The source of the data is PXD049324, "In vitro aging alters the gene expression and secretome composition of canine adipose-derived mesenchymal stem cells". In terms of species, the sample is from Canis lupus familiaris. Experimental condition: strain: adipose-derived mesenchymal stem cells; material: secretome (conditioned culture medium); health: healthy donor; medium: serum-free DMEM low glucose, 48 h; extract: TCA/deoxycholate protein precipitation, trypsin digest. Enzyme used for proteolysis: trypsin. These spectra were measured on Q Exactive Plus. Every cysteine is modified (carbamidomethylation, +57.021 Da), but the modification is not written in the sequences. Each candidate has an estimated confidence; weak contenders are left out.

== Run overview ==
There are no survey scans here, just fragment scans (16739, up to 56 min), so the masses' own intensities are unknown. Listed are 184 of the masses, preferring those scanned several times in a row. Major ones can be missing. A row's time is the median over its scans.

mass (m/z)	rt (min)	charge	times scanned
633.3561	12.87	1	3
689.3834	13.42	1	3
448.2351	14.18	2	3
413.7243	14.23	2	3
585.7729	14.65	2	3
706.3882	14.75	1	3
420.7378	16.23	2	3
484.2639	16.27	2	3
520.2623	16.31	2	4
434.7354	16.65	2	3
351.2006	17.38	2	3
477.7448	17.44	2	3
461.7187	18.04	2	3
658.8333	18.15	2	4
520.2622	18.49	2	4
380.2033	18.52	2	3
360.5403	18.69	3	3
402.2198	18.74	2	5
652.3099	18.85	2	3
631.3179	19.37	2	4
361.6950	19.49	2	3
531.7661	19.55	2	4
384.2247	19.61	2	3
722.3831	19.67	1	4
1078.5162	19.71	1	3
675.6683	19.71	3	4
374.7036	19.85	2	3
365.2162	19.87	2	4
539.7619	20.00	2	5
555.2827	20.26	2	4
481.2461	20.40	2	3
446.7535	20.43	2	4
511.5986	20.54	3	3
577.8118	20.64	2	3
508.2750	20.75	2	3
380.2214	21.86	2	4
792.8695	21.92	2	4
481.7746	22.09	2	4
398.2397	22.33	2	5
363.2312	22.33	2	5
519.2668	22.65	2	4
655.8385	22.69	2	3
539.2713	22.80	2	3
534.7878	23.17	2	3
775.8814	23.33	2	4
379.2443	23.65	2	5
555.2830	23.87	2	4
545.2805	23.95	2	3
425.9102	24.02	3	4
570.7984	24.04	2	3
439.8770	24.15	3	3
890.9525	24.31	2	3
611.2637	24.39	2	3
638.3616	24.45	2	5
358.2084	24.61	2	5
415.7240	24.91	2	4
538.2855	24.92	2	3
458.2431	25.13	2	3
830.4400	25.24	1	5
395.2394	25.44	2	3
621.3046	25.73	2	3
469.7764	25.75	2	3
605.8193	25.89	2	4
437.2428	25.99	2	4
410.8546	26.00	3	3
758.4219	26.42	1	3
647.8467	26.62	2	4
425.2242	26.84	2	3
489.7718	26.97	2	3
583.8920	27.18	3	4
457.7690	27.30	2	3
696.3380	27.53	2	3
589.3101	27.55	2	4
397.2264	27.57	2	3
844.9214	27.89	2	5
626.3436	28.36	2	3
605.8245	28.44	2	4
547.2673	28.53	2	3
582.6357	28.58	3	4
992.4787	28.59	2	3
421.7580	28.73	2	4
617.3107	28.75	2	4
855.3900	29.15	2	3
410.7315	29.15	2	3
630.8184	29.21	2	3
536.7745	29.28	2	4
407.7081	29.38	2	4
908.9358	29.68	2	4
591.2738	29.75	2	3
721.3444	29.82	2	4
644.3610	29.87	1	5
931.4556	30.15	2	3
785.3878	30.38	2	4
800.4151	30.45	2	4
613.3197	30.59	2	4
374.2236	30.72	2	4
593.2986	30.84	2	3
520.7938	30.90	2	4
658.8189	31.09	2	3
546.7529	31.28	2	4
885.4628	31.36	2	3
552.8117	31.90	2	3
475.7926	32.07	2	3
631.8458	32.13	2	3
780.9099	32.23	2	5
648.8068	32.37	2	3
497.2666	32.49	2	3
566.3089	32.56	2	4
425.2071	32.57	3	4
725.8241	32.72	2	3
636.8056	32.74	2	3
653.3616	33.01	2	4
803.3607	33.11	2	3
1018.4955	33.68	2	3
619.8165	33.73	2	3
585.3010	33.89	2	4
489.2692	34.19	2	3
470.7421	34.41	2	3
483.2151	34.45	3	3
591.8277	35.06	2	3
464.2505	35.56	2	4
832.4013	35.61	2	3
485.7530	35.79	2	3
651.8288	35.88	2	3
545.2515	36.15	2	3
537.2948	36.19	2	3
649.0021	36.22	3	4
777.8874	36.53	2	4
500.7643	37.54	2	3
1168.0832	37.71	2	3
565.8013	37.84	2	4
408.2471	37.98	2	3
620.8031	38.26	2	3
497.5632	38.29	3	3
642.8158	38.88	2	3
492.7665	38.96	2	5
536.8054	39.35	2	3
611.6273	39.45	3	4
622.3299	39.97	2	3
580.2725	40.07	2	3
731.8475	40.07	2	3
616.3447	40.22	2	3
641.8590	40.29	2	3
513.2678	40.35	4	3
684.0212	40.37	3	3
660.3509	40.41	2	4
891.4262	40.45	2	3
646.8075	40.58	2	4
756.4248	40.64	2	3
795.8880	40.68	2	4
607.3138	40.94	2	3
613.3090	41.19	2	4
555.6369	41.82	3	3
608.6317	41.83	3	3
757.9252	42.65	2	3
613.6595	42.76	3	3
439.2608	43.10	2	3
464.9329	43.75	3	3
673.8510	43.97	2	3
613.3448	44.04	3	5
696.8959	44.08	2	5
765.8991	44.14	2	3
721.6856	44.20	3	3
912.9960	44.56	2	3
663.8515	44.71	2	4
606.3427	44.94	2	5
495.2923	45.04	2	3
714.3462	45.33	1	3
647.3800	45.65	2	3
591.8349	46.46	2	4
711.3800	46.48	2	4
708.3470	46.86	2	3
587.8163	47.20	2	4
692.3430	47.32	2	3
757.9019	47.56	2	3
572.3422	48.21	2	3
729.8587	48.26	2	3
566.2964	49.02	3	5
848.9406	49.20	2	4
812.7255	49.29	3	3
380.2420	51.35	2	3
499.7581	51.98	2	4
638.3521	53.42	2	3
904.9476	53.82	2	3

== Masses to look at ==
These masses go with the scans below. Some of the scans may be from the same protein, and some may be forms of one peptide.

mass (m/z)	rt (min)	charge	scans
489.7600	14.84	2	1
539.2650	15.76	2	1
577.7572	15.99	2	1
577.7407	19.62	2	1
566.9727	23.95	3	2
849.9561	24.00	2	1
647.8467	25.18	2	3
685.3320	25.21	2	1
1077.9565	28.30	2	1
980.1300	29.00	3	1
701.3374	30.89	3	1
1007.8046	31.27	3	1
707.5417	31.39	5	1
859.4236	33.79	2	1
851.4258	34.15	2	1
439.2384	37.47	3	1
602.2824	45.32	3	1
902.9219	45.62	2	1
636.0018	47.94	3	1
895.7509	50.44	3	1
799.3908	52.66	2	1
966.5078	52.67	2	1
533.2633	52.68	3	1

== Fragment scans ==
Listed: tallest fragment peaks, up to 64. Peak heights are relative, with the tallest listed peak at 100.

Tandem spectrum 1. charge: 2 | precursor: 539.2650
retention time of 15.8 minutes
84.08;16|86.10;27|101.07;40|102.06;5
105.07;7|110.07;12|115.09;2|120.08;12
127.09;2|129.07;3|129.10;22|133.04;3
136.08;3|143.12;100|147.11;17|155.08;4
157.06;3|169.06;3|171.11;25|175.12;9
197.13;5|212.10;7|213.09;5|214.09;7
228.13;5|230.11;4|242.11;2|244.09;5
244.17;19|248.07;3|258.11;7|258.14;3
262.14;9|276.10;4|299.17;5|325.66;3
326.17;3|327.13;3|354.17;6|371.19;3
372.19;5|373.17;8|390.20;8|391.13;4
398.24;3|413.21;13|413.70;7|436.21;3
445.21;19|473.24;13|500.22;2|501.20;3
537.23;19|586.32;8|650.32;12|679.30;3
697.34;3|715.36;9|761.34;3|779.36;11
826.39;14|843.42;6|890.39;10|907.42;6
What it could be:
#1 AVQEIM(+15.99)QDK (prob. 0.99)
Peak identities: 143.12 a2, 101.07 Imm-Q, 86.10 Imm-L/I, 171.11 b2, 129.10 y1-18, 537.23 y4, 445.21 y7-18(2+), 147.11 y1, 84.08 Imm-K-17, 473.24 y4-64, 650.32 y5, 779.36 y6, 890.39 y7-17, 262.14 y2, 715.36 y6-64, 373.17 y3-17, 586.32 y5-64, 390.20 y3, 258.11 internal QE, 907.42 y7, 843.42 y7-64, 299.17 b3, 244.09 internal QD, 228.13 internal VQ, 102.06 Imm-E, 391.13 internal M(+15.99)QD, 230.11 internal QE-28, 276.10 internal M(+15.99)Q, 325.66 y5(2+), 371.19 internal QEI

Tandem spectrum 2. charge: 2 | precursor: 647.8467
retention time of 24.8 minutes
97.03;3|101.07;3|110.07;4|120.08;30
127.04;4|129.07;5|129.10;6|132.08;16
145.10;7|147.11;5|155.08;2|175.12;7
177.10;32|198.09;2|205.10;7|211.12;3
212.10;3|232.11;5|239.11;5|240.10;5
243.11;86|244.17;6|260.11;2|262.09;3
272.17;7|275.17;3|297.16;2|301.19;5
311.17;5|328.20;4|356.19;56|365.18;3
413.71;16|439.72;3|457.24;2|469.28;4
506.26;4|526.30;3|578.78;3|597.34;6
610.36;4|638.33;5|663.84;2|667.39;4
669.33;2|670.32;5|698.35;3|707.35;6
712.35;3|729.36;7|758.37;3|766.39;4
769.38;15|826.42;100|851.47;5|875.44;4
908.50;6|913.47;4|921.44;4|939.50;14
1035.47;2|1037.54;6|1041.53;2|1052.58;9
What it could be:
#1 NQLLPPTQNNR (prob. 0.99)
Peak identities: 826.42 y7, 243.11 b2, 356.19 b3, 413.71 y7(2+), 939.50 y8, 1052.58 y9, 175.12 y1, 729.36 y6, 328.20 a3, 469.28 b4, 101.07 Imm-Q, 365.18 y6(2+)

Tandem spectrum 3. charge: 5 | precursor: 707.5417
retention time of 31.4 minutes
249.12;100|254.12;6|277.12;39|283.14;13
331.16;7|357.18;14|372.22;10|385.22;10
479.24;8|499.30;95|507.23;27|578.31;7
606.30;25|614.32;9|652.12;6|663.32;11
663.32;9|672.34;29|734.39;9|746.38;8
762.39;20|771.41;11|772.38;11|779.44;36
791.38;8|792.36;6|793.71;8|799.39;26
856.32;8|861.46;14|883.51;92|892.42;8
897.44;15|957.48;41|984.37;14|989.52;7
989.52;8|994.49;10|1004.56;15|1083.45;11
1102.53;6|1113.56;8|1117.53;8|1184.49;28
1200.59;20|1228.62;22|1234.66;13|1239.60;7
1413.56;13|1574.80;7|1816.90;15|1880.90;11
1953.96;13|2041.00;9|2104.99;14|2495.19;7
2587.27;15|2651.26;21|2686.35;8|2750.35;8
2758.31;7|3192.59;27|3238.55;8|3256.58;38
What it could be:
#1 FEPGQSHVGVVQYSHNQM(+15.99)QEHVDLRDPNIR with an M+1 precursor (prob. 0.85)
#2 another sequence or form (prob. 0.15)
Peak identities: 249.12 a2, 499.30 y4, 883.51 y7, 277.12 b2, 3256.58 y28, 3192.59 y28-64, 507.23 internal PGQSH, 606.30 internal PGQSHV, 2651.26 y22, 2587.27 y22-64, 1816.90 y15-64, 2104.99 y17, 1953.96 y16-64, 1234.66 y10, 283.14 internal PGQ, 1880.90 y15, 385.22 y3-17, 614.32 y5, 2041.00 y17-64, 2750.35 y23, 746.38 y12(2+), 3238.55 y28-18, 2686.35 y23-64, 1574.80 y13-64, 2495.19 y20, 652.12 y28(5+)

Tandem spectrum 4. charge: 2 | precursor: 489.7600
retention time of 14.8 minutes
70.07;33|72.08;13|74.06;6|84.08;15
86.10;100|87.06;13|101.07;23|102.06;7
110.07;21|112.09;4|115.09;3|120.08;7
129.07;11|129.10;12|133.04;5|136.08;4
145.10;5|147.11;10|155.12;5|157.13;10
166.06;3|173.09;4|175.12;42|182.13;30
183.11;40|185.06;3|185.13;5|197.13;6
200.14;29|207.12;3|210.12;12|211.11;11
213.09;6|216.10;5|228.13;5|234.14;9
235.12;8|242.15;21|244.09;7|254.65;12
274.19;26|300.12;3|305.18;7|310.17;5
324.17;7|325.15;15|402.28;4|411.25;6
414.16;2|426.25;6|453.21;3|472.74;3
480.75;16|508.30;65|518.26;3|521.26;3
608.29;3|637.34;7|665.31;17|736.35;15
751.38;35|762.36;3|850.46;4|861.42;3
What it could be:
#1 QVNEPHVR (prob. 0.99)
Peak identities: 508.30 y4, 175.12 y1, 751.38 y6, 70.07 Imm-P, 200.14 a2, 274.19 y2, 101.07 a1, 110.07 Imm-H, 480.75 p-18(2+), 325.15 b3-17, 87.06 Imm-N, 72.08 Imm-V, 210.12 b2-18, 254.65 y4(2+), 211.11 b2-17, 235.12 internal PH, 244.09 internal NE, 637.34 y5, 324.17 b3-18, 102.06 Imm-E, 411.25 y3, 216.10 internal NE-28, 310.17 y5-18(2+), 228.13 b2, 850.46 y7, 112.09 Imm-R-17, 453.21 b4-18, 207.12 internal PH-28

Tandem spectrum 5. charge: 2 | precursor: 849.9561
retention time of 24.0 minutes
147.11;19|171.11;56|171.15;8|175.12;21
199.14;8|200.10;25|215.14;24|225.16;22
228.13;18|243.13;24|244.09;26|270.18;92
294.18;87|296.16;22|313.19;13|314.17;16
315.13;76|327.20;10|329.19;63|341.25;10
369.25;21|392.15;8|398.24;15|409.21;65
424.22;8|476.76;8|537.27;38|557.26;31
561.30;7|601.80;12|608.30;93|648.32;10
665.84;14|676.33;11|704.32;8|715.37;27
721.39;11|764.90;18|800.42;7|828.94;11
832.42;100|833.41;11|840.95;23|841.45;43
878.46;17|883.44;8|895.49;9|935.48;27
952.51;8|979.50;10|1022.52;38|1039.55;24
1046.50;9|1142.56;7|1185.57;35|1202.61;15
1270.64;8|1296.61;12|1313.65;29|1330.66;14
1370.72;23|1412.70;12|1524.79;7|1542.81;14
What it could be:
#1 VAVVQYSGPGQQRPGR (prob. 0.99)
Peak identities: 270.18 b3, 329.19 y3, 171.11 b2, 841.45 p-17(2+), 1022.52 y10-17, 1185.57 y11-17, 1313.65 y12-17, 715.37 y13(2+), 935.48 y9-17, 1039.55 y10, 840.95 p-18(2+), 1370.72 b13, 175.12 y1, 369.25 b4, 228.13 internal VQ, 764.90 y14(2+), 878.46 y8-17, 1202.61 y11, 398.24 internal AVVQ, 665.84 y12(2+), 1330.66 y12, 601.80 y11(2+), 1412.70 y13-17, 327.20 internal VVQ, 341.25 a4, 895.49 y8, 476.76 y9(2+), 952.51 y9, 171.15 internal VV-28, 199.14 internal VV, 1524.79 b15, 800.42 y15(2+)

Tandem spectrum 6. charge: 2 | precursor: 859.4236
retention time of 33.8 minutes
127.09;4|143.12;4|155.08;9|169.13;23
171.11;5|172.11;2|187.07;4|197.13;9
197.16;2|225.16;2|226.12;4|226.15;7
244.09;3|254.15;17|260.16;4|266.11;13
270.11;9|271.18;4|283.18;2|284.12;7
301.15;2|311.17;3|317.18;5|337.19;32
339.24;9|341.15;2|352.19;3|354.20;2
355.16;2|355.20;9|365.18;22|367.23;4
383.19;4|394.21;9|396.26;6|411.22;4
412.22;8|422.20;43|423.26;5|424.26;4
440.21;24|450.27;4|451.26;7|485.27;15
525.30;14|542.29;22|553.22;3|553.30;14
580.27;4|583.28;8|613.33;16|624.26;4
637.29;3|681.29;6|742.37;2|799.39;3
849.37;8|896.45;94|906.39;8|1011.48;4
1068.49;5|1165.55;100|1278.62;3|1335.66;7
What it could be:
#1 EGPVGIPGDPGEAGPAGP(+15.99)K (prob. 0.70)
#2 another sequence or form (prob. 0.30)
Peak identities: 1165.55 y13, 896.45 y10, 422.20 b5-18, 440.21 b5, 169.13 internal PV-28, 542.29 y6, 365.18 b4-18, 254.15 internal GPV, 613.33 y7, 485.27 y5, 525.30 a6, 553.30 b6, 266.11 b3-18, 355.20 a4, 197.13 internal PV, 155.08 internal GP, 270.11 internal PGD, 583.28 y13(2+), 412.22 a5, 284.12 b3, 1335.66 y15, 171.11 internal GI, 317.18 y3, 1068.49 y12, 367.23 internal PVGI, 143.12 internal GI-28, 127.09 internal GP-28, 226.12 internal AGP, 260.16 y2, 1011.48 y11, 383.19 b4, 187.07 b2, 311.17 internal GPVG, 799.39 y9, 553.22 internal PGDPGE, 1278.62 y14, 355.16 internal PGEA, 742.37 y8

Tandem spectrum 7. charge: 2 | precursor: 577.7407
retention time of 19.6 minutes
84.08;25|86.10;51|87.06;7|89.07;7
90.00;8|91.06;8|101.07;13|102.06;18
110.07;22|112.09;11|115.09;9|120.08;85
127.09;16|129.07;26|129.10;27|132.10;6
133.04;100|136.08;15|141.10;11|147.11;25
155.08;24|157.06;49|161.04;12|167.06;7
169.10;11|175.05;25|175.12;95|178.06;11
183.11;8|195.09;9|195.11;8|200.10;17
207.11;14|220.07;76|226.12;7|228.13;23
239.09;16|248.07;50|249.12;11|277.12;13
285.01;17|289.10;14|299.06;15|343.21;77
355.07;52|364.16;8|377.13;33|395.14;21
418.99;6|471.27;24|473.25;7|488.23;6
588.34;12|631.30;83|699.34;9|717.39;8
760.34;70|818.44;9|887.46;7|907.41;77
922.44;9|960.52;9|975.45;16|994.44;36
What it could be:
#1 CSFECQPAR (prob. 0.99)
Peak identities: 133.04 a1, 175.12 y1, 120.08 Imm-F, 631.30 y5, 343.21 y3, 907.41 y7, 220.07 a2, 760.34 y6, 248.07 b2, 994.44 y8, 377.13 b3-18, 471.27 y4, 395.14 b3, 102.06 Imm-E, 289.10 internal CQ, 101.07 Imm-Q, 277.12 internal FE, 169.10 internal PA, 249.12 internal FE-28, 141.10 internal PA-28, 112.09 Imm-R-17, 226.12 internal QP

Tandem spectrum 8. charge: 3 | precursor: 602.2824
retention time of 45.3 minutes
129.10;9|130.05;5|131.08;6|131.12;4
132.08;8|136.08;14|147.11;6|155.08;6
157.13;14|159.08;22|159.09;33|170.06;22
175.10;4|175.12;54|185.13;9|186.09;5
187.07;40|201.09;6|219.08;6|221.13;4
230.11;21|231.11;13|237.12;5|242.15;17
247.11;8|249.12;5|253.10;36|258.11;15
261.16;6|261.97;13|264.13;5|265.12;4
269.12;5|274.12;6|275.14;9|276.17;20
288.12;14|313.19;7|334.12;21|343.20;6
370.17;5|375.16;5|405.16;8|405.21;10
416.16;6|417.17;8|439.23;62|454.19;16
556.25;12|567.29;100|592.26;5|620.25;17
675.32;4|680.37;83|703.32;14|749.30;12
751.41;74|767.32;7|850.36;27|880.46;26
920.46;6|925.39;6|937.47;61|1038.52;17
What it could be:
#1 WM(+15.99)AGGTFTGEALQYTR (prob. 0.99)
Peak identities: 567.29 y4, 680.37 y5, 751.41 y6, 439.23 y3, 937.47 y8, 175.12 y1, 187.07 internal GE, 159.09 Imm-W, 850.36 b8-18, 880.46 y7, 159.08 internal GT, 334.12 b2, 276.17 y2, 1038.52 y9, 620.25 b6, 242.15 internal LQ, 258.11 internal GEA, 703.32 b7-64, 288.12 internal TGE, 136.08 Imm-Y, 157.13 internal AL-28, 231.11 internal TF-18, 556.25 b6-64, 749.30 b7-18, 405.21 internal LQY, 275.14 y4-18(2+), 185.13 internal AL, 247.11 internal YT-18, 405.16 b3, 767.32 b7, 313.19 internal ALQ, 131.08 internal GT-28, 925.39 b9, 219.08 internal M(+15.99)A, 201.09 internal EA, 249.12 internal TF, 592.26 a6, 237.12 internal YT-28, 265.12 internal YT, 221.13 internal TF-28

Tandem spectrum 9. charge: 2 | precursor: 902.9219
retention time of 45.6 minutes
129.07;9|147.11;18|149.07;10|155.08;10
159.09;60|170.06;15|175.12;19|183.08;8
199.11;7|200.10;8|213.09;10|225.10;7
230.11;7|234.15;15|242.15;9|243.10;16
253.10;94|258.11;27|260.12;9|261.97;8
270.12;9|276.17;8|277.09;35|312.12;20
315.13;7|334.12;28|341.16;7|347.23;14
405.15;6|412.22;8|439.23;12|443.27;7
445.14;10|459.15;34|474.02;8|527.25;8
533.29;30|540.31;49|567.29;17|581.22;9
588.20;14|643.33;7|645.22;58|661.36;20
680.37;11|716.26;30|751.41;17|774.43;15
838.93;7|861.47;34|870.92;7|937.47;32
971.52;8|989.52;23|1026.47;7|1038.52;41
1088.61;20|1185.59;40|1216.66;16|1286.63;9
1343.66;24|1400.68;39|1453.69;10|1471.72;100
The same neutral mass as scan 8, at another charge and at about the same time. The peaks in common include scan 8's y1, y2, y3, y4, y5, y6, y8 and y9.
What it could be:
#1 WM(+15.99)AGGTFTGEALQYTR (prob. 0.99)
Peak identities: 1471.72 y14, 159.09 Imm-W, 1038.52 y9, 1185.59 y10, 1400.68 y13, 937.47 y8, 334.12 b2, 258.11 internal GEA, 1343.66 y12, 175.12 y1, 567.29 y4, 751.41 y6, 439.23 y3, 680.37 y5, 1453.69 y14-18, 270.12 b2-64, 1286.63 y11, 276.17 y2, 341.16 b3-64, 870.92 p-64(2+), 405.15 b3

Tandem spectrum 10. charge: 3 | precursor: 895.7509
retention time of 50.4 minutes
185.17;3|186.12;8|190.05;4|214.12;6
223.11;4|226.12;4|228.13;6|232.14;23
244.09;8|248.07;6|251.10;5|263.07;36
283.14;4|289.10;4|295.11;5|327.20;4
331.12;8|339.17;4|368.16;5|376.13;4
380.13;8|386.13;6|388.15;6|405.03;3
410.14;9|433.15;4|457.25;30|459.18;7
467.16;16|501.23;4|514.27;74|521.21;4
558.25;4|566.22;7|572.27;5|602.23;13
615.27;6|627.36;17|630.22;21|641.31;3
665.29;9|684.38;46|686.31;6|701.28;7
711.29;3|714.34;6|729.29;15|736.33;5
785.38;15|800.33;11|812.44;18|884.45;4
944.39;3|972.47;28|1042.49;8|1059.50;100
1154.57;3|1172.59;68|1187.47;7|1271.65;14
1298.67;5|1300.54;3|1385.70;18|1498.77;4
What it could be:
#1 DM(+15.99)FGYVAGSDQLNVISCQGLGPQGR (prob. 0.99)
Peak identities: 1059.50 y10, 514.27 y5, 1172.59 y11, 684.38 y7, 263.07 b2, 457.25 y4, 972.47 y9, 232.14 y2, 630.22 b5, 812.44 y8, 1385.70 y13, 627.36 y6, 467.16 b4, 729.29 b6, 1271.65 y12, 602.23 a5, 800.33 b7, 665.29 b6-64, 410.14 b3, 244.09 internal DQ, 331.12 internal SDQ, 186.12 internal NV-28, 566.22 b5-64, 1187.47 b11, 228.13 internal LN, 214.12 internal NV, 388.15 internal GSDQ, 248.07 internal SC, 736.33 b7-64, 295.11 internal M(+15.99)F, 368.16 internal FGY, 289.10 internal CQ, 327.20 internal LNV, 1498.77 y14, 226.12 internal PQ, 433.15 internal SCQG, 376.13 internal SCQ, 283.14 internal GPQ, 944.39 b9, 711.29 b6-18, 1154.57 y11-18, 1300.54 b12

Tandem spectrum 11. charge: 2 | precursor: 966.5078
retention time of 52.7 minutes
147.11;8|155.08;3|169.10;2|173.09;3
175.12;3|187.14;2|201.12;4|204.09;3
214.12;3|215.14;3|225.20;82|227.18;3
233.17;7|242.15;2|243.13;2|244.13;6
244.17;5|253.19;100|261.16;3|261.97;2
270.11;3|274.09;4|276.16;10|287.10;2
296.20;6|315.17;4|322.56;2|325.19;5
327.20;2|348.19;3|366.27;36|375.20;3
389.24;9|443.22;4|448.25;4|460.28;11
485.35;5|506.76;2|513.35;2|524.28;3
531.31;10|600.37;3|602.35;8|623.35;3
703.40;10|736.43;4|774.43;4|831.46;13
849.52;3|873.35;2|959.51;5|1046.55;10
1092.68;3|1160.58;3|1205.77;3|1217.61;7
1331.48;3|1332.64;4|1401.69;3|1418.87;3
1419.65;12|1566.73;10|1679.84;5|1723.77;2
What it could be:
#1 (+26.02)-LLLFSDGNSQGATAAAIEK (prob. 0.85)
#2 another sequence or form (prob. 0.15)
Peak identities: 253.19 b2, 225.20 a2, 366.27 b3, 831.46 y9, 1419.65 y15, 460.28 y4, 1566.73 y16, 703.40 y7, 531.31 y5, 276.16 y2, 1046.55 y11, 389.24 y3, 602.35 y6, 147.11 y1, 1217.61 y13, 233.17 internal LF-28, 244.13 internal ATA, 959.51 y10, 1679.84 y17, 774.43 y8, 1332.64 y14, 315.17 internal ATAA, 600.37 b5, 348.19 internal LFS, 1160.58 y12, 155.08 internal AT-18, 173.09 internal AT, 215.14 internal IE-28, 227.18 internal LL, 214.12 internal AAA, 261.16 internal LF, 1401.69 b14, 243.13 internal IE, 513.35 b4, 287.10 internal DGN, 327.20 internal AAAI

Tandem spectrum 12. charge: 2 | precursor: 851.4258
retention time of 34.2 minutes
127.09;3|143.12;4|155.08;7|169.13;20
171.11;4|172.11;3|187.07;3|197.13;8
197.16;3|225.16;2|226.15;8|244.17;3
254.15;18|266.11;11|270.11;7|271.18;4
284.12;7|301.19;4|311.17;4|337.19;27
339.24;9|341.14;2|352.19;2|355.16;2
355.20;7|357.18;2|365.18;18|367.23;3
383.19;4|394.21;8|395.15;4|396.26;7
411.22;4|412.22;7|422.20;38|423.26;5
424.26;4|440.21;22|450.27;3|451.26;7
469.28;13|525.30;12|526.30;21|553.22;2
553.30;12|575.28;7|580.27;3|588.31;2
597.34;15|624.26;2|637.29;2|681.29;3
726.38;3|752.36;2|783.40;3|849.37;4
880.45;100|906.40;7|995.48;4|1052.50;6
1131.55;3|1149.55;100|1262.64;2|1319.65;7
What it could be:
#1 EGPVGIPGDPGEAGPAGPK (prob. 0.99)
Peak identities: 880.45 y10, 1149.55 y13, 422.20 b5-18, 440.21 b5, 526.30 y6, 169.13 internal PV-28, 365.18 b4-18, 254.15 internal GPV, 597.34 y7, 469.28 y5, 525.30 a6, 553.30 b6, 266.11 b3-18, 197.13 internal PV, 226.15 y2-18, 1319.65 y15, 412.22 a5, 155.08 internal GP, 355.20 y4-17, 575.28 y13(2+), 284.12 b3, 270.11 internal PGD, 1052.50 y12, 311.17 internal GPVG, 171.11 internal GI, 995.48 y11, 301.19 y3, 383.19 b4, 143.12 internal GI-28, 367.23 internal PVGI, 1131.55 y13-18, 783.40 y9, 127.09 internal GP-28, 244.17 y2, 726.38 y8, 187.07 b2, 1262.64 y14, 553.22 internal PGDPGE, 355.16 internal PGEA

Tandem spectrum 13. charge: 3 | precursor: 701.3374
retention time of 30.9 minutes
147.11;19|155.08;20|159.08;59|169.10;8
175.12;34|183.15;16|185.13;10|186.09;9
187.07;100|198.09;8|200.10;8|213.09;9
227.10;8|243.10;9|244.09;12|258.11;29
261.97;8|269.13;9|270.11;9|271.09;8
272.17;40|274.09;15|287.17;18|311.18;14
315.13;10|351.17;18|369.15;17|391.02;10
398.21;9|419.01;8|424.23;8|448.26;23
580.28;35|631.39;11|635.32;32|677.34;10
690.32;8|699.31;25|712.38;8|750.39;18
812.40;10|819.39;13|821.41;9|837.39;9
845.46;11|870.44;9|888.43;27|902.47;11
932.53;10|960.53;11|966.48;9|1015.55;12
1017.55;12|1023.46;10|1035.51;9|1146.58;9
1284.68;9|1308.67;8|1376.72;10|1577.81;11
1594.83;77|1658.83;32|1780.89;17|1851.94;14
What it could be:
#1 GEAGEPGRPGDLGPIGYQGM(+15.99)K (prob. 0.99)
Peak identities: 187.07 b2, 1594.83 y16-64, 159.08 a2, 580.28 internal PGRPGD, 635.32 y6-64, 1658.83 y16, 258.11 b3, 699.31 y6, 147.11 y1, 351.17 y3, 287.17 y3-64, 1780.89 y18-64, 1851.94 y19-64, 311.18 internal PGR, 1015.55 y10-64, 845.46 y8-64, 902.47 y9-64, 315.13 b4, 812.40 y7, 270.11 internal PGD, 966.48 y9, 821.41 y16-17(2+)

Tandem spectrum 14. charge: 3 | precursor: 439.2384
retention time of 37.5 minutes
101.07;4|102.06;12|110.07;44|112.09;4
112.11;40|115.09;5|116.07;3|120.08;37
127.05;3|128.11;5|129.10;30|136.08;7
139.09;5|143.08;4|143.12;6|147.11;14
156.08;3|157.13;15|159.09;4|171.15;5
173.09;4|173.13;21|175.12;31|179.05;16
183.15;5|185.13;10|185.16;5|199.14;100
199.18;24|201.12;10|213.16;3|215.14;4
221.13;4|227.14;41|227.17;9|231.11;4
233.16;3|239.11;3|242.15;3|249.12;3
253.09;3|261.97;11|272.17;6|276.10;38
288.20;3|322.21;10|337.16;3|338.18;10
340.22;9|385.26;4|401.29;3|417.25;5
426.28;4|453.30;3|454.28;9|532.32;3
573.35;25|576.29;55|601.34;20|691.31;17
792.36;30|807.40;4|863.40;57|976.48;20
What it could be:
#1 (+26.02)-LSIIATDHTYR (prob. 0.65)
#2 another sequence or form (prob. 0.35)
Peak identities: 199.14 a2, 863.40 y7, 576.29 y4, 110.07 Imm-H, 227.14 b2, 112.11 a1, 175.12 y1, 792.36 y6, 199.18 internal II-28, 173.13 internal SI-28, 976.48 y8, 691.31 y5, 157.13 internal IA-28, 338.18 y2, 201.12 internal SI, 185.13 internal IA, 322.21 b3-18, 340.22 b3, 227.17 internal II, 136.08 Imm-Y, 112.09 Imm-R-17, 173.09 internal AT, 337.16 y5-18(2+), 453.30 b4, 239.11 internal HT, 253.09 internal DH

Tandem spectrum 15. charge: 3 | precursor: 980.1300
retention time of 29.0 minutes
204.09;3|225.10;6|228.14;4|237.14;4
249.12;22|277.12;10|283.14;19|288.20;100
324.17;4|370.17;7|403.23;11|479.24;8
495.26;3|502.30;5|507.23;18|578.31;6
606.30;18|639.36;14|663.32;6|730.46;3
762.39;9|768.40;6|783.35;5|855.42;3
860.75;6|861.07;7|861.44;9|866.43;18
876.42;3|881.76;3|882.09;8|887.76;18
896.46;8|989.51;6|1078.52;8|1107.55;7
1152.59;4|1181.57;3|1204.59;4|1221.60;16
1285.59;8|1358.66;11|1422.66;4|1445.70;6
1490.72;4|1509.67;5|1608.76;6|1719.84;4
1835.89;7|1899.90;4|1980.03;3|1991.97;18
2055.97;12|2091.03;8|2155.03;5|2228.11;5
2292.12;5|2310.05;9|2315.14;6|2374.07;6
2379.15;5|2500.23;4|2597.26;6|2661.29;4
What it could be:
#1 FEPGQSHVGVVQYSHNQM(+15.99)QEHVDLR with an M+1 precursor (prob. 0.99)
Peak identities: 288.20 y2, 249.12 a2, 283.14 internal PGQ, 507.23 internal PGQSH, 606.30 internal PGQSHV, 887.76 y23(3+), 1991.97 y17-64, 1221.60 y10-64, 639.36 y5, 2055.97 y17, 1358.66 y11-64, 403.23 y3, 277.12 b2, 1285.59 y10, 2091.03 y18-64, 896.46 y7, 1107.55 y9-64, 370.17 internal PGQS, 1835.89 y15-64, 1608.76 y13-64, 768.40 y6, 2597.26 y23-64, 1445.70 y12-64, 225.10 internal SH, 2315.14 y20-64, 2228.11 y19-64, 1509.67 y12, 2155.03 y18, 2292.12 y19, 502.30 y4, 2379.15 y20, 783.35 b7, 1899.90 y15, 2661.29 y23, 237.14 internal HV, 228.14 internal VQ, 324.17 internal SHV, 1422.66 y11, 1181.57 y20-17(2+)

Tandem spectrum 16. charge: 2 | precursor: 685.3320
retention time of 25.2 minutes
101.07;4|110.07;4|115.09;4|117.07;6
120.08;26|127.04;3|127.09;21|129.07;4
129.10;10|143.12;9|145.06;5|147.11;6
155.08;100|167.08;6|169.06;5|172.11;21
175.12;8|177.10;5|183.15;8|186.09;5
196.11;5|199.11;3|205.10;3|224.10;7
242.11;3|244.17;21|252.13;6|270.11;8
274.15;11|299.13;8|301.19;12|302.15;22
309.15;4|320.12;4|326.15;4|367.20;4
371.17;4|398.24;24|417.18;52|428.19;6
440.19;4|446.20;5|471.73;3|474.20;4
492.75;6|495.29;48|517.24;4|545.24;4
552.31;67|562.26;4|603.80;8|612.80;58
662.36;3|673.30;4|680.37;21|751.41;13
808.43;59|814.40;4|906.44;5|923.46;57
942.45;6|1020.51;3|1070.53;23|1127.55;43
What it could be:
#1 GSPGFDGAQGPPGPK with an M+1 precursor (prob. 0.99)
Peak identities: 155.08 internal PG, 552.31 y6, 808.43 y9, 612.80 y13(2+), 923.46 y10, 417.18 internal PGFD, 495.29 y5, 1127.55 y12, 120.08 Imm-F, 398.24 y4, 1070.53 y11, 302.15 internal PGF, 127.09 internal PG-28, 244.17 y2, 680.37 y7, 751.41 y8, 301.19 y3, 129.10 y1-18, 603.80 y13-18(2+), 299.13 b4, 224.10 b3-18, 147.11 y1, 252.13 internal GPP, 117.07 a2, 428.19 b5-18, 145.06 b2, 906.44 y10-17, 177.10 internal GF-28, 446.20 b5, 186.09 internal QG, 545.24 internal PGFDGA, 129.07 internal GA, 474.20 internal PGFDG, 320.12 internal GFD, 101.07 Imm-Q, 242.11 b3, 205.10 internal GF

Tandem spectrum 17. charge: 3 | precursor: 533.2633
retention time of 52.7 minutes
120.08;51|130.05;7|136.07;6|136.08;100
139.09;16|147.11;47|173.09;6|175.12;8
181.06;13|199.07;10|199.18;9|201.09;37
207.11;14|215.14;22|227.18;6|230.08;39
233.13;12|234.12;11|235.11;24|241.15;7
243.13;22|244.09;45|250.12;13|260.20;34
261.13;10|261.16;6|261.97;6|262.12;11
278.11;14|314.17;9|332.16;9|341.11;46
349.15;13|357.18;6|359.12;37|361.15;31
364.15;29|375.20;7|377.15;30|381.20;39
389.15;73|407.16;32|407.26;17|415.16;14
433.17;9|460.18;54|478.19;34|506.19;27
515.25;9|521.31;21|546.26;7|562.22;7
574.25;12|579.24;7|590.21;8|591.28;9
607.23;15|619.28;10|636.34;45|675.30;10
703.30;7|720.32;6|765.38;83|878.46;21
What it could be:
#1 ENYAELLEDNFLK (prob. 0.99)
Peak identities: 136.08 Imm-Y, 765.38 y6, 389.15 b3-18, 460.18 b4-18, 120.08 Imm-F, 147.11 y1, 341.11 internal EDN-18, 244.09 b2, 636.34 y5, 230.08 internal DN, 359.12 internal EDN, 201.09 internal AE, 260.20 y2, 478.19 b4, 407.16 b3, 377.15 internal DNF, 364.15 internal YAE, 506.19 internal EDNF, 235.11 internal YA, 215.14 internal EL-28, 243.13 internal EL, 878.46 y7, 521.31 y4, 407.26 y3, 607.23 b5, 278.11 internal NY, 207.11 internal YA-28, 250.12 internal NY-28, 349.15 internal NYA, 234.12 internal NF-28, 262.12 internal NF, 199.18 internal LL-28, 314.17 internal AEL, 590.21 b5-17, 703.30 b6-17, 375.20 internal NFL, 173.09 internal AE-28, 720.32 b6, 261.16 y4(2+), 227.18 internal LL

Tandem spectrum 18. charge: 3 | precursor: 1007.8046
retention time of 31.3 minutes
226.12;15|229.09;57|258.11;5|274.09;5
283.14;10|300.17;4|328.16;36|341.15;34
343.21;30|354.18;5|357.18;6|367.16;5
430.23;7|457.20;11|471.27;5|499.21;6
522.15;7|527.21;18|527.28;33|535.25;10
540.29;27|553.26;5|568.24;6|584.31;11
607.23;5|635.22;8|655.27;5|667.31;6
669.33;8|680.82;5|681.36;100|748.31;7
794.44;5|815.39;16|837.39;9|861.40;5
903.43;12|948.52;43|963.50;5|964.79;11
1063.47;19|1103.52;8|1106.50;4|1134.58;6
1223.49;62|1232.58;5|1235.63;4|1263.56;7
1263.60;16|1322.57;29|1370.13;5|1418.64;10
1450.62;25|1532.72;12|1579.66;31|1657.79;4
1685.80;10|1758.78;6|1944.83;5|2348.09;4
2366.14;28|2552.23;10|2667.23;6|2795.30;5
What it could be:
#1 GAPGADGEPGRPGNTGPPGDEGEPGLPGPPGEK with an M+1 precursor (prob. 0.90)
Peak identities: 681.36 y7, 948.52 y10, 341.15 internal PGAD, 527.28 y5, 2366.14 y25, 527.21 internal PGADGE, 815.39 y17(2+), 226.12 b3, 1532.72 y16, 964.79 y31(3+), 584.31 y6, 1418.64 y15-17, 283.14 b4, 535.25 internal PGPPGE, 430.23 y4, 1134.58 y12, 2667.23 y28, 794.44 y8, 367.16 internal PPGD, 2795.30 y30, 680.82 y14-18(2+), 354.18 b5, 655.27 b8

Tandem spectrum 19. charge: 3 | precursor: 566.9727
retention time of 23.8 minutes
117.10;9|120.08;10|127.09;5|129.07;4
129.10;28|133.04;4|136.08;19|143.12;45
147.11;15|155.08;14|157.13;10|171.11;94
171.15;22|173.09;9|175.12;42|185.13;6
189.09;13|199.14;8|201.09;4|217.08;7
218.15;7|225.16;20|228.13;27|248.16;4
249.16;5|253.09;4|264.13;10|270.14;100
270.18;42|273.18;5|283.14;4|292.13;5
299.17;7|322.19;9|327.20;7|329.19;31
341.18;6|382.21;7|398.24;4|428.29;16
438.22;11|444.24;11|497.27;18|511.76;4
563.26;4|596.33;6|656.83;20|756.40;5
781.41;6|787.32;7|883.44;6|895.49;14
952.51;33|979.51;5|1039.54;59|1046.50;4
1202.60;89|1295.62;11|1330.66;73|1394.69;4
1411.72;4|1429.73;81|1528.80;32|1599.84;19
Same neutral mass as scan 5, in a different charge state and at about the same time. The peaks in common include scan 5's b3, y1, y3, y8, y9, y10, y11 and y12.
What it could be:
#1 VAVVQYSGPGQQRPGR (prob. 0.99)
Peak identities: 171.11 b2, 1202.60 y11, 1429.73 y13, 1330.66 y12, 1039.54 y10, 143.12 a2, 175.12 y1, 270.18 b3, 952.51 y9, 1528.80 y14, 329.19 y3, 228.13 internal VQ, 171.15 internal VV-28, 656.83 y12-18(2+), 136.08 Imm-Y, 1599.84 y15, 155.08 internal GP, 895.49 y8, 264.13 internal QY-28, 199.14 internal VV, 327.20 internal VVQ, 596.33 y5-17, 781.41 y7-17, 292.13 internal QY, 127.09 internal GP-28, 283.14 internal PGQ, 1411.72 y13-18, 511.76 y10-17(2+), 398.24 internal AVVQ

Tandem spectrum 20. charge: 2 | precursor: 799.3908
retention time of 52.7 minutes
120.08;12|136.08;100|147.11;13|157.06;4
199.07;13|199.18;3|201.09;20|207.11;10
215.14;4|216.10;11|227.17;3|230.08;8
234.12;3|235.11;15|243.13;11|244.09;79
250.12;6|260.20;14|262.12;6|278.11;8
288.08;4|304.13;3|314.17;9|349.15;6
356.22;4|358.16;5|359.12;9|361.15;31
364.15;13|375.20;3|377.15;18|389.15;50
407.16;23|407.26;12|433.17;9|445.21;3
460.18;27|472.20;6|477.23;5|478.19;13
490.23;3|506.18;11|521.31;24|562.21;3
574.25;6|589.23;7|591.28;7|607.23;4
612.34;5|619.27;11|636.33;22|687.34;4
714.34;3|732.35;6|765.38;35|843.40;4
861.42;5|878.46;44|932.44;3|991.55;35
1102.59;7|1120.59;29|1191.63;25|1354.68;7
Same neutral mass as scan 17, in a different charge state and at about the same time. The peaks in common include that scan's b5, y1, y2, y3, y4, y5, y6 and y7.
What it could be:
#1 ENYAELLEDNFLK (prob. 0.99)
Peak identities: 136.08 Imm-Y, 244.09 b2, 389.15 b3-18, 878.46 y7, 991.55 y8, 765.38 y6, 1120.59 y9, 460.18 b4-18, 1191.63 y10, 521.31 y4, 407.16 b3, 636.33 y5, 201.09 internal AE, 377.15 internal DNF, 235.11 internal YA, 260.20 y2, 147.11 y1, 364.15 internal YAE, 478.19 b4, 120.08 Imm-F, 407.26 y3, 216.10 a2, 506.18 internal EDNF, 243.13 internal EL, 207.11 internal YA-28, 359.12 internal EDN, 314.17 internal AEL, 278.11 internal NY, 230.08 internal DN, 1102.59 y9-18, 589.23 b5-18, 1354.68 y11, 250.12 internal NY-28, 349.15 internal NYA, 262.12 internal NF, 472.20 internal LEDN, 477.23 internal YAEL, 358.16 internal LED, 356.22 internal ELL, 607.23 b5, 215.14 internal EL-28, 490.23 internal DNFL, 375.20 internal NFL, 199.18 internal LL-28, 227.17 internal LL, 234.12 internal NF-28

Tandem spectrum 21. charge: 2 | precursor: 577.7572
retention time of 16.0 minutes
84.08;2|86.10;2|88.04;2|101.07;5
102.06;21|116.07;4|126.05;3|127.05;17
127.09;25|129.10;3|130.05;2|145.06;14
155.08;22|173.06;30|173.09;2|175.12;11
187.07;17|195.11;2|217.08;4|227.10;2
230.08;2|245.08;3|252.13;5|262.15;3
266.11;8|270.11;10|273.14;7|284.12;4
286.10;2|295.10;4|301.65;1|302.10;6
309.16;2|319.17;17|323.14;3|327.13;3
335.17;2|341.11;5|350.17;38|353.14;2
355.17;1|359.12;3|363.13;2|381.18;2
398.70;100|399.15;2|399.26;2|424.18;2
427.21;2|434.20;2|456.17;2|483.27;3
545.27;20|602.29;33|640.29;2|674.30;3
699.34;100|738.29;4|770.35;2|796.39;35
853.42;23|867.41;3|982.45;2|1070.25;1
What it could be:
#1 GDEGPPGPEGSR (prob. 0.99)
Peak identities: 398.70 y8(2+), 699.34 y7, 350.17 y7(2+), 796.39 y8, 602.29 y6, 173.06 b2, 127.09 internal GP-28, 853.42 y9, 155.08 internal GP, 102.06 Imm-E, 545.27 y5, 187.07 internal EG, 319.17 y3, 145.06 a2, 175.12 y1, 266.11 internal EGP-18, 302.10 b3, 252.13 internal GPP, 341.11 b4-18, 217.08 internal DE-28, 284.12 internal EGP, 359.12 b4, 245.08 internal DE, 262.15 y2, 456.17 b5, 381.18 internal EGPP, 427.21 y9(2+), 195.11 internal PP, 982.45 y10, 309.16 internal GPPG, 88.04 Imm-D, 227.10 internal PE, 399.15 internal DEGP, 301.65 y6(2+)

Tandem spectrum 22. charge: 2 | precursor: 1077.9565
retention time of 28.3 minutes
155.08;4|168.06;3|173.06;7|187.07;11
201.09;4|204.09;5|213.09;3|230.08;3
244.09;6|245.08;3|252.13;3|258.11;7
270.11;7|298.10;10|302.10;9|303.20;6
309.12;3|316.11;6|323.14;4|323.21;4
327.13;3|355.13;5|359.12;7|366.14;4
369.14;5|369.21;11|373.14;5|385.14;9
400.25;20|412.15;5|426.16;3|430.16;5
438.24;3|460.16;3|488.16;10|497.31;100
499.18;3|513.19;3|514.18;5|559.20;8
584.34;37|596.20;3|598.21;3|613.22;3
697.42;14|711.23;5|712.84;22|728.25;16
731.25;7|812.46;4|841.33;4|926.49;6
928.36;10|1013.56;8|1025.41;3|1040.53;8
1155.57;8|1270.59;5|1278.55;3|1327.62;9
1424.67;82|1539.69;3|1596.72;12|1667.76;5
What it could be:
#1 GDEGEAGDPGDDNNDISPPGVK (prob. 0.99)
Peak identities: 497.31 y5, 1424.67 y14, 584.34 y6, 712.84 y14(2+), 400.25 y4, 697.42 y7, 1596.72 y16, 187.07 internal EG, 298.10 internal EGE-18, 488.16 b5, 302.10 b3, 385.14 internal DPGD, 1327.62 y13, 1040.53 y10, 559.20 b6, 1155.57 y11, 173.06 b2, 270.11 internal GDP, 359.12 b4, 258.11 internal GEA, 731.25 b8, 244.09 internal AGD, 303.20 y3, 926.49 y9, 316.11 internal EGE, 1667.76 y17, 373.14 internal EAGD, 1270.59 y12, 155.08 internal PG, 812.46 y8, 201.09 internal EA, 1539.69 y15, 327.13 internal GDPG, 230.08 internal DN, 245.08 internal DE, 460.16 a5, 252.13 internal PPG, 213.09 internal DP, 499.18 internal PGDDN, 613.22 internal PGDDNN, 598.21 b7-18

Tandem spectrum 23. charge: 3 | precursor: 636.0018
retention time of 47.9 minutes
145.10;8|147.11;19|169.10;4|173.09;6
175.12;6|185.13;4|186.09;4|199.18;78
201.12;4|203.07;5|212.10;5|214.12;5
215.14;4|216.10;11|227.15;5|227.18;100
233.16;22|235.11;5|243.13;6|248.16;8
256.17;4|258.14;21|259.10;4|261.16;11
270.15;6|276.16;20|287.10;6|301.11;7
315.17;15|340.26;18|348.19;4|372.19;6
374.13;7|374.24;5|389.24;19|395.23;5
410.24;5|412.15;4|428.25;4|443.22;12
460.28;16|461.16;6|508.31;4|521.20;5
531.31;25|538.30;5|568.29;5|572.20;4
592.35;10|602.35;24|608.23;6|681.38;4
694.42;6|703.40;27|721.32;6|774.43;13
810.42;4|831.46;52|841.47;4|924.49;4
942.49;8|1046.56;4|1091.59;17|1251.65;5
Compared with scan 11, the neutral mass is about 26.02 Da lighter. Recurring here: that scan's y2, y3, y4, y5, y6, y7, y8 and y9. Shifted by that mass: that scan's b2 to 227.18, b3 to 340.26.
What it could be:
#1 LLLFSDGNSQGATAAAIEK (prob. 0.99)
Peak identities: 227.18 b2, 199.18 a2, 831.46 y9, 703.40 y7, 531.31 y5, 602.35 y6, 233.16 internal LF-28, 258.14 y2-18, 276.16 y2, 389.24 y3, 147.11 y1, 340.26 b3, 460.28 y4, 315.17 internal ATAA, 774.43 y8, 216.10 internal SQ, 261.16 internal LF, 942.49 y10-17, 145.10 internal AT-28, 374.13 internal SDGN, 173.09 internal AT, 287.10 internal DGN, 243.13 internal IE, 214.12 internal AAA, 235.11 internal FS, 374.24 internal LLF, 203.07 internal SD, 348.19 internal LFS, 186.09 internal QG, 259.10 internal GNS, 215.14 internal IE-28, 185.13 internal AI, 256.17 internal AAI
Looks chimeric with: QDGQFSVLFTK (2+, m/z 635.33): 248.16 y2, 301.11 b3, 395.23 y3, 508.31 y4, 694.42 y6

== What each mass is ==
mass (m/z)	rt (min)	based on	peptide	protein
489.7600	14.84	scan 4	QVNEPHVR	COL6A1
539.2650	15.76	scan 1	AVQEIM(+15.99)QDK	Trifunctional purine biosynthetic protein adenosine-3 (A0A8C0MJZ0)
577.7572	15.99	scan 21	GDEGPPGPEGSR	COL6A1
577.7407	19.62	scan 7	CSFECQPAR	COL6A1
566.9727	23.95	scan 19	VAVVQYSGPGQQRPGR	COL6A1
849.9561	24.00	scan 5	VAVVQYSGPGQQRPGR	COL6A1
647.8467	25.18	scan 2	NQLLPPTQNNR	COL6A1
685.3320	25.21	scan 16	GSPGFDGAQGPPGPK with an M+1 precursor	COL6A1
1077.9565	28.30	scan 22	GDEGEAGDPGDDNNDISPPGVK	COL6A1
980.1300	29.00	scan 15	FEPGQSHVGVVQYSHNQM(+15.99)QEHVDLR with an M+1 precursor	COL6A1
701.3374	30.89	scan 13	GEAGEPGRPGDLGPIGYQGM(+15.99)K	COL6A1
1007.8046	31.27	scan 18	GAPGADGEPGRPGNTGPPGDEGEPGLPGPPGEK with an M+1 precursor	COL6A1
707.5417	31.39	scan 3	FEPGQSHVGVVQYSHNQM(+15.99)QEHVDLRDPNIR with an M+1 precursor	COL6A1
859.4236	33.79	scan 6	EGPVGIPGDPGEAGPAGP(+15.99)K (uncertain)	COL6A1, if the peptide is right
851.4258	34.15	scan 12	EGPVGIPGDPGEAGPAGPK	COL6A1
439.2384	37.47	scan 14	(+26.02)-LSIIATDHTYR (uncertain)	COL6A1, if the peptide is right
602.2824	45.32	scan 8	WM(+15.99)AGGTFTGEALQYTR	COL6A1
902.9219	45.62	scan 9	WM(+15.99)AGGTFTGEALQYTR	COL6A1
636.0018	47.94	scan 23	LLLFSDGNSQGATAAAIEK	COL6A1
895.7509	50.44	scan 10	DM(+15.99)FGYVAGSDQLNVISCQGLGPQGR	COL6A1
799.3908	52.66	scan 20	ENYAELLEDNFLK	COL6A1
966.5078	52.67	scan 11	(+26.02)-LLLFSDGNSQGATAAAIEK	COL6A1
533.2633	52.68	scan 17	ENYAELLEDNFLK	COL6A1

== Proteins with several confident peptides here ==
- Scans 2, 3, 4, 5, 7, 8, 9, 10, 11, 12, 13, 15, 16, 17, 18, 19, 20, 21, 22 and 23: 16 peptides of Collagen alpha-1(VI) chain (COL6A1, A0A8C0Z1U8). These scans cover residues 247-255, 280-300, 346-360, 373-405, 456-474, 478-489, 546-567, 652-681, 695-721, 757-781, 789-801, 871-886, 937-955 and 975-982 of its 1026 residues. Scans 6 and 14 may belong here too.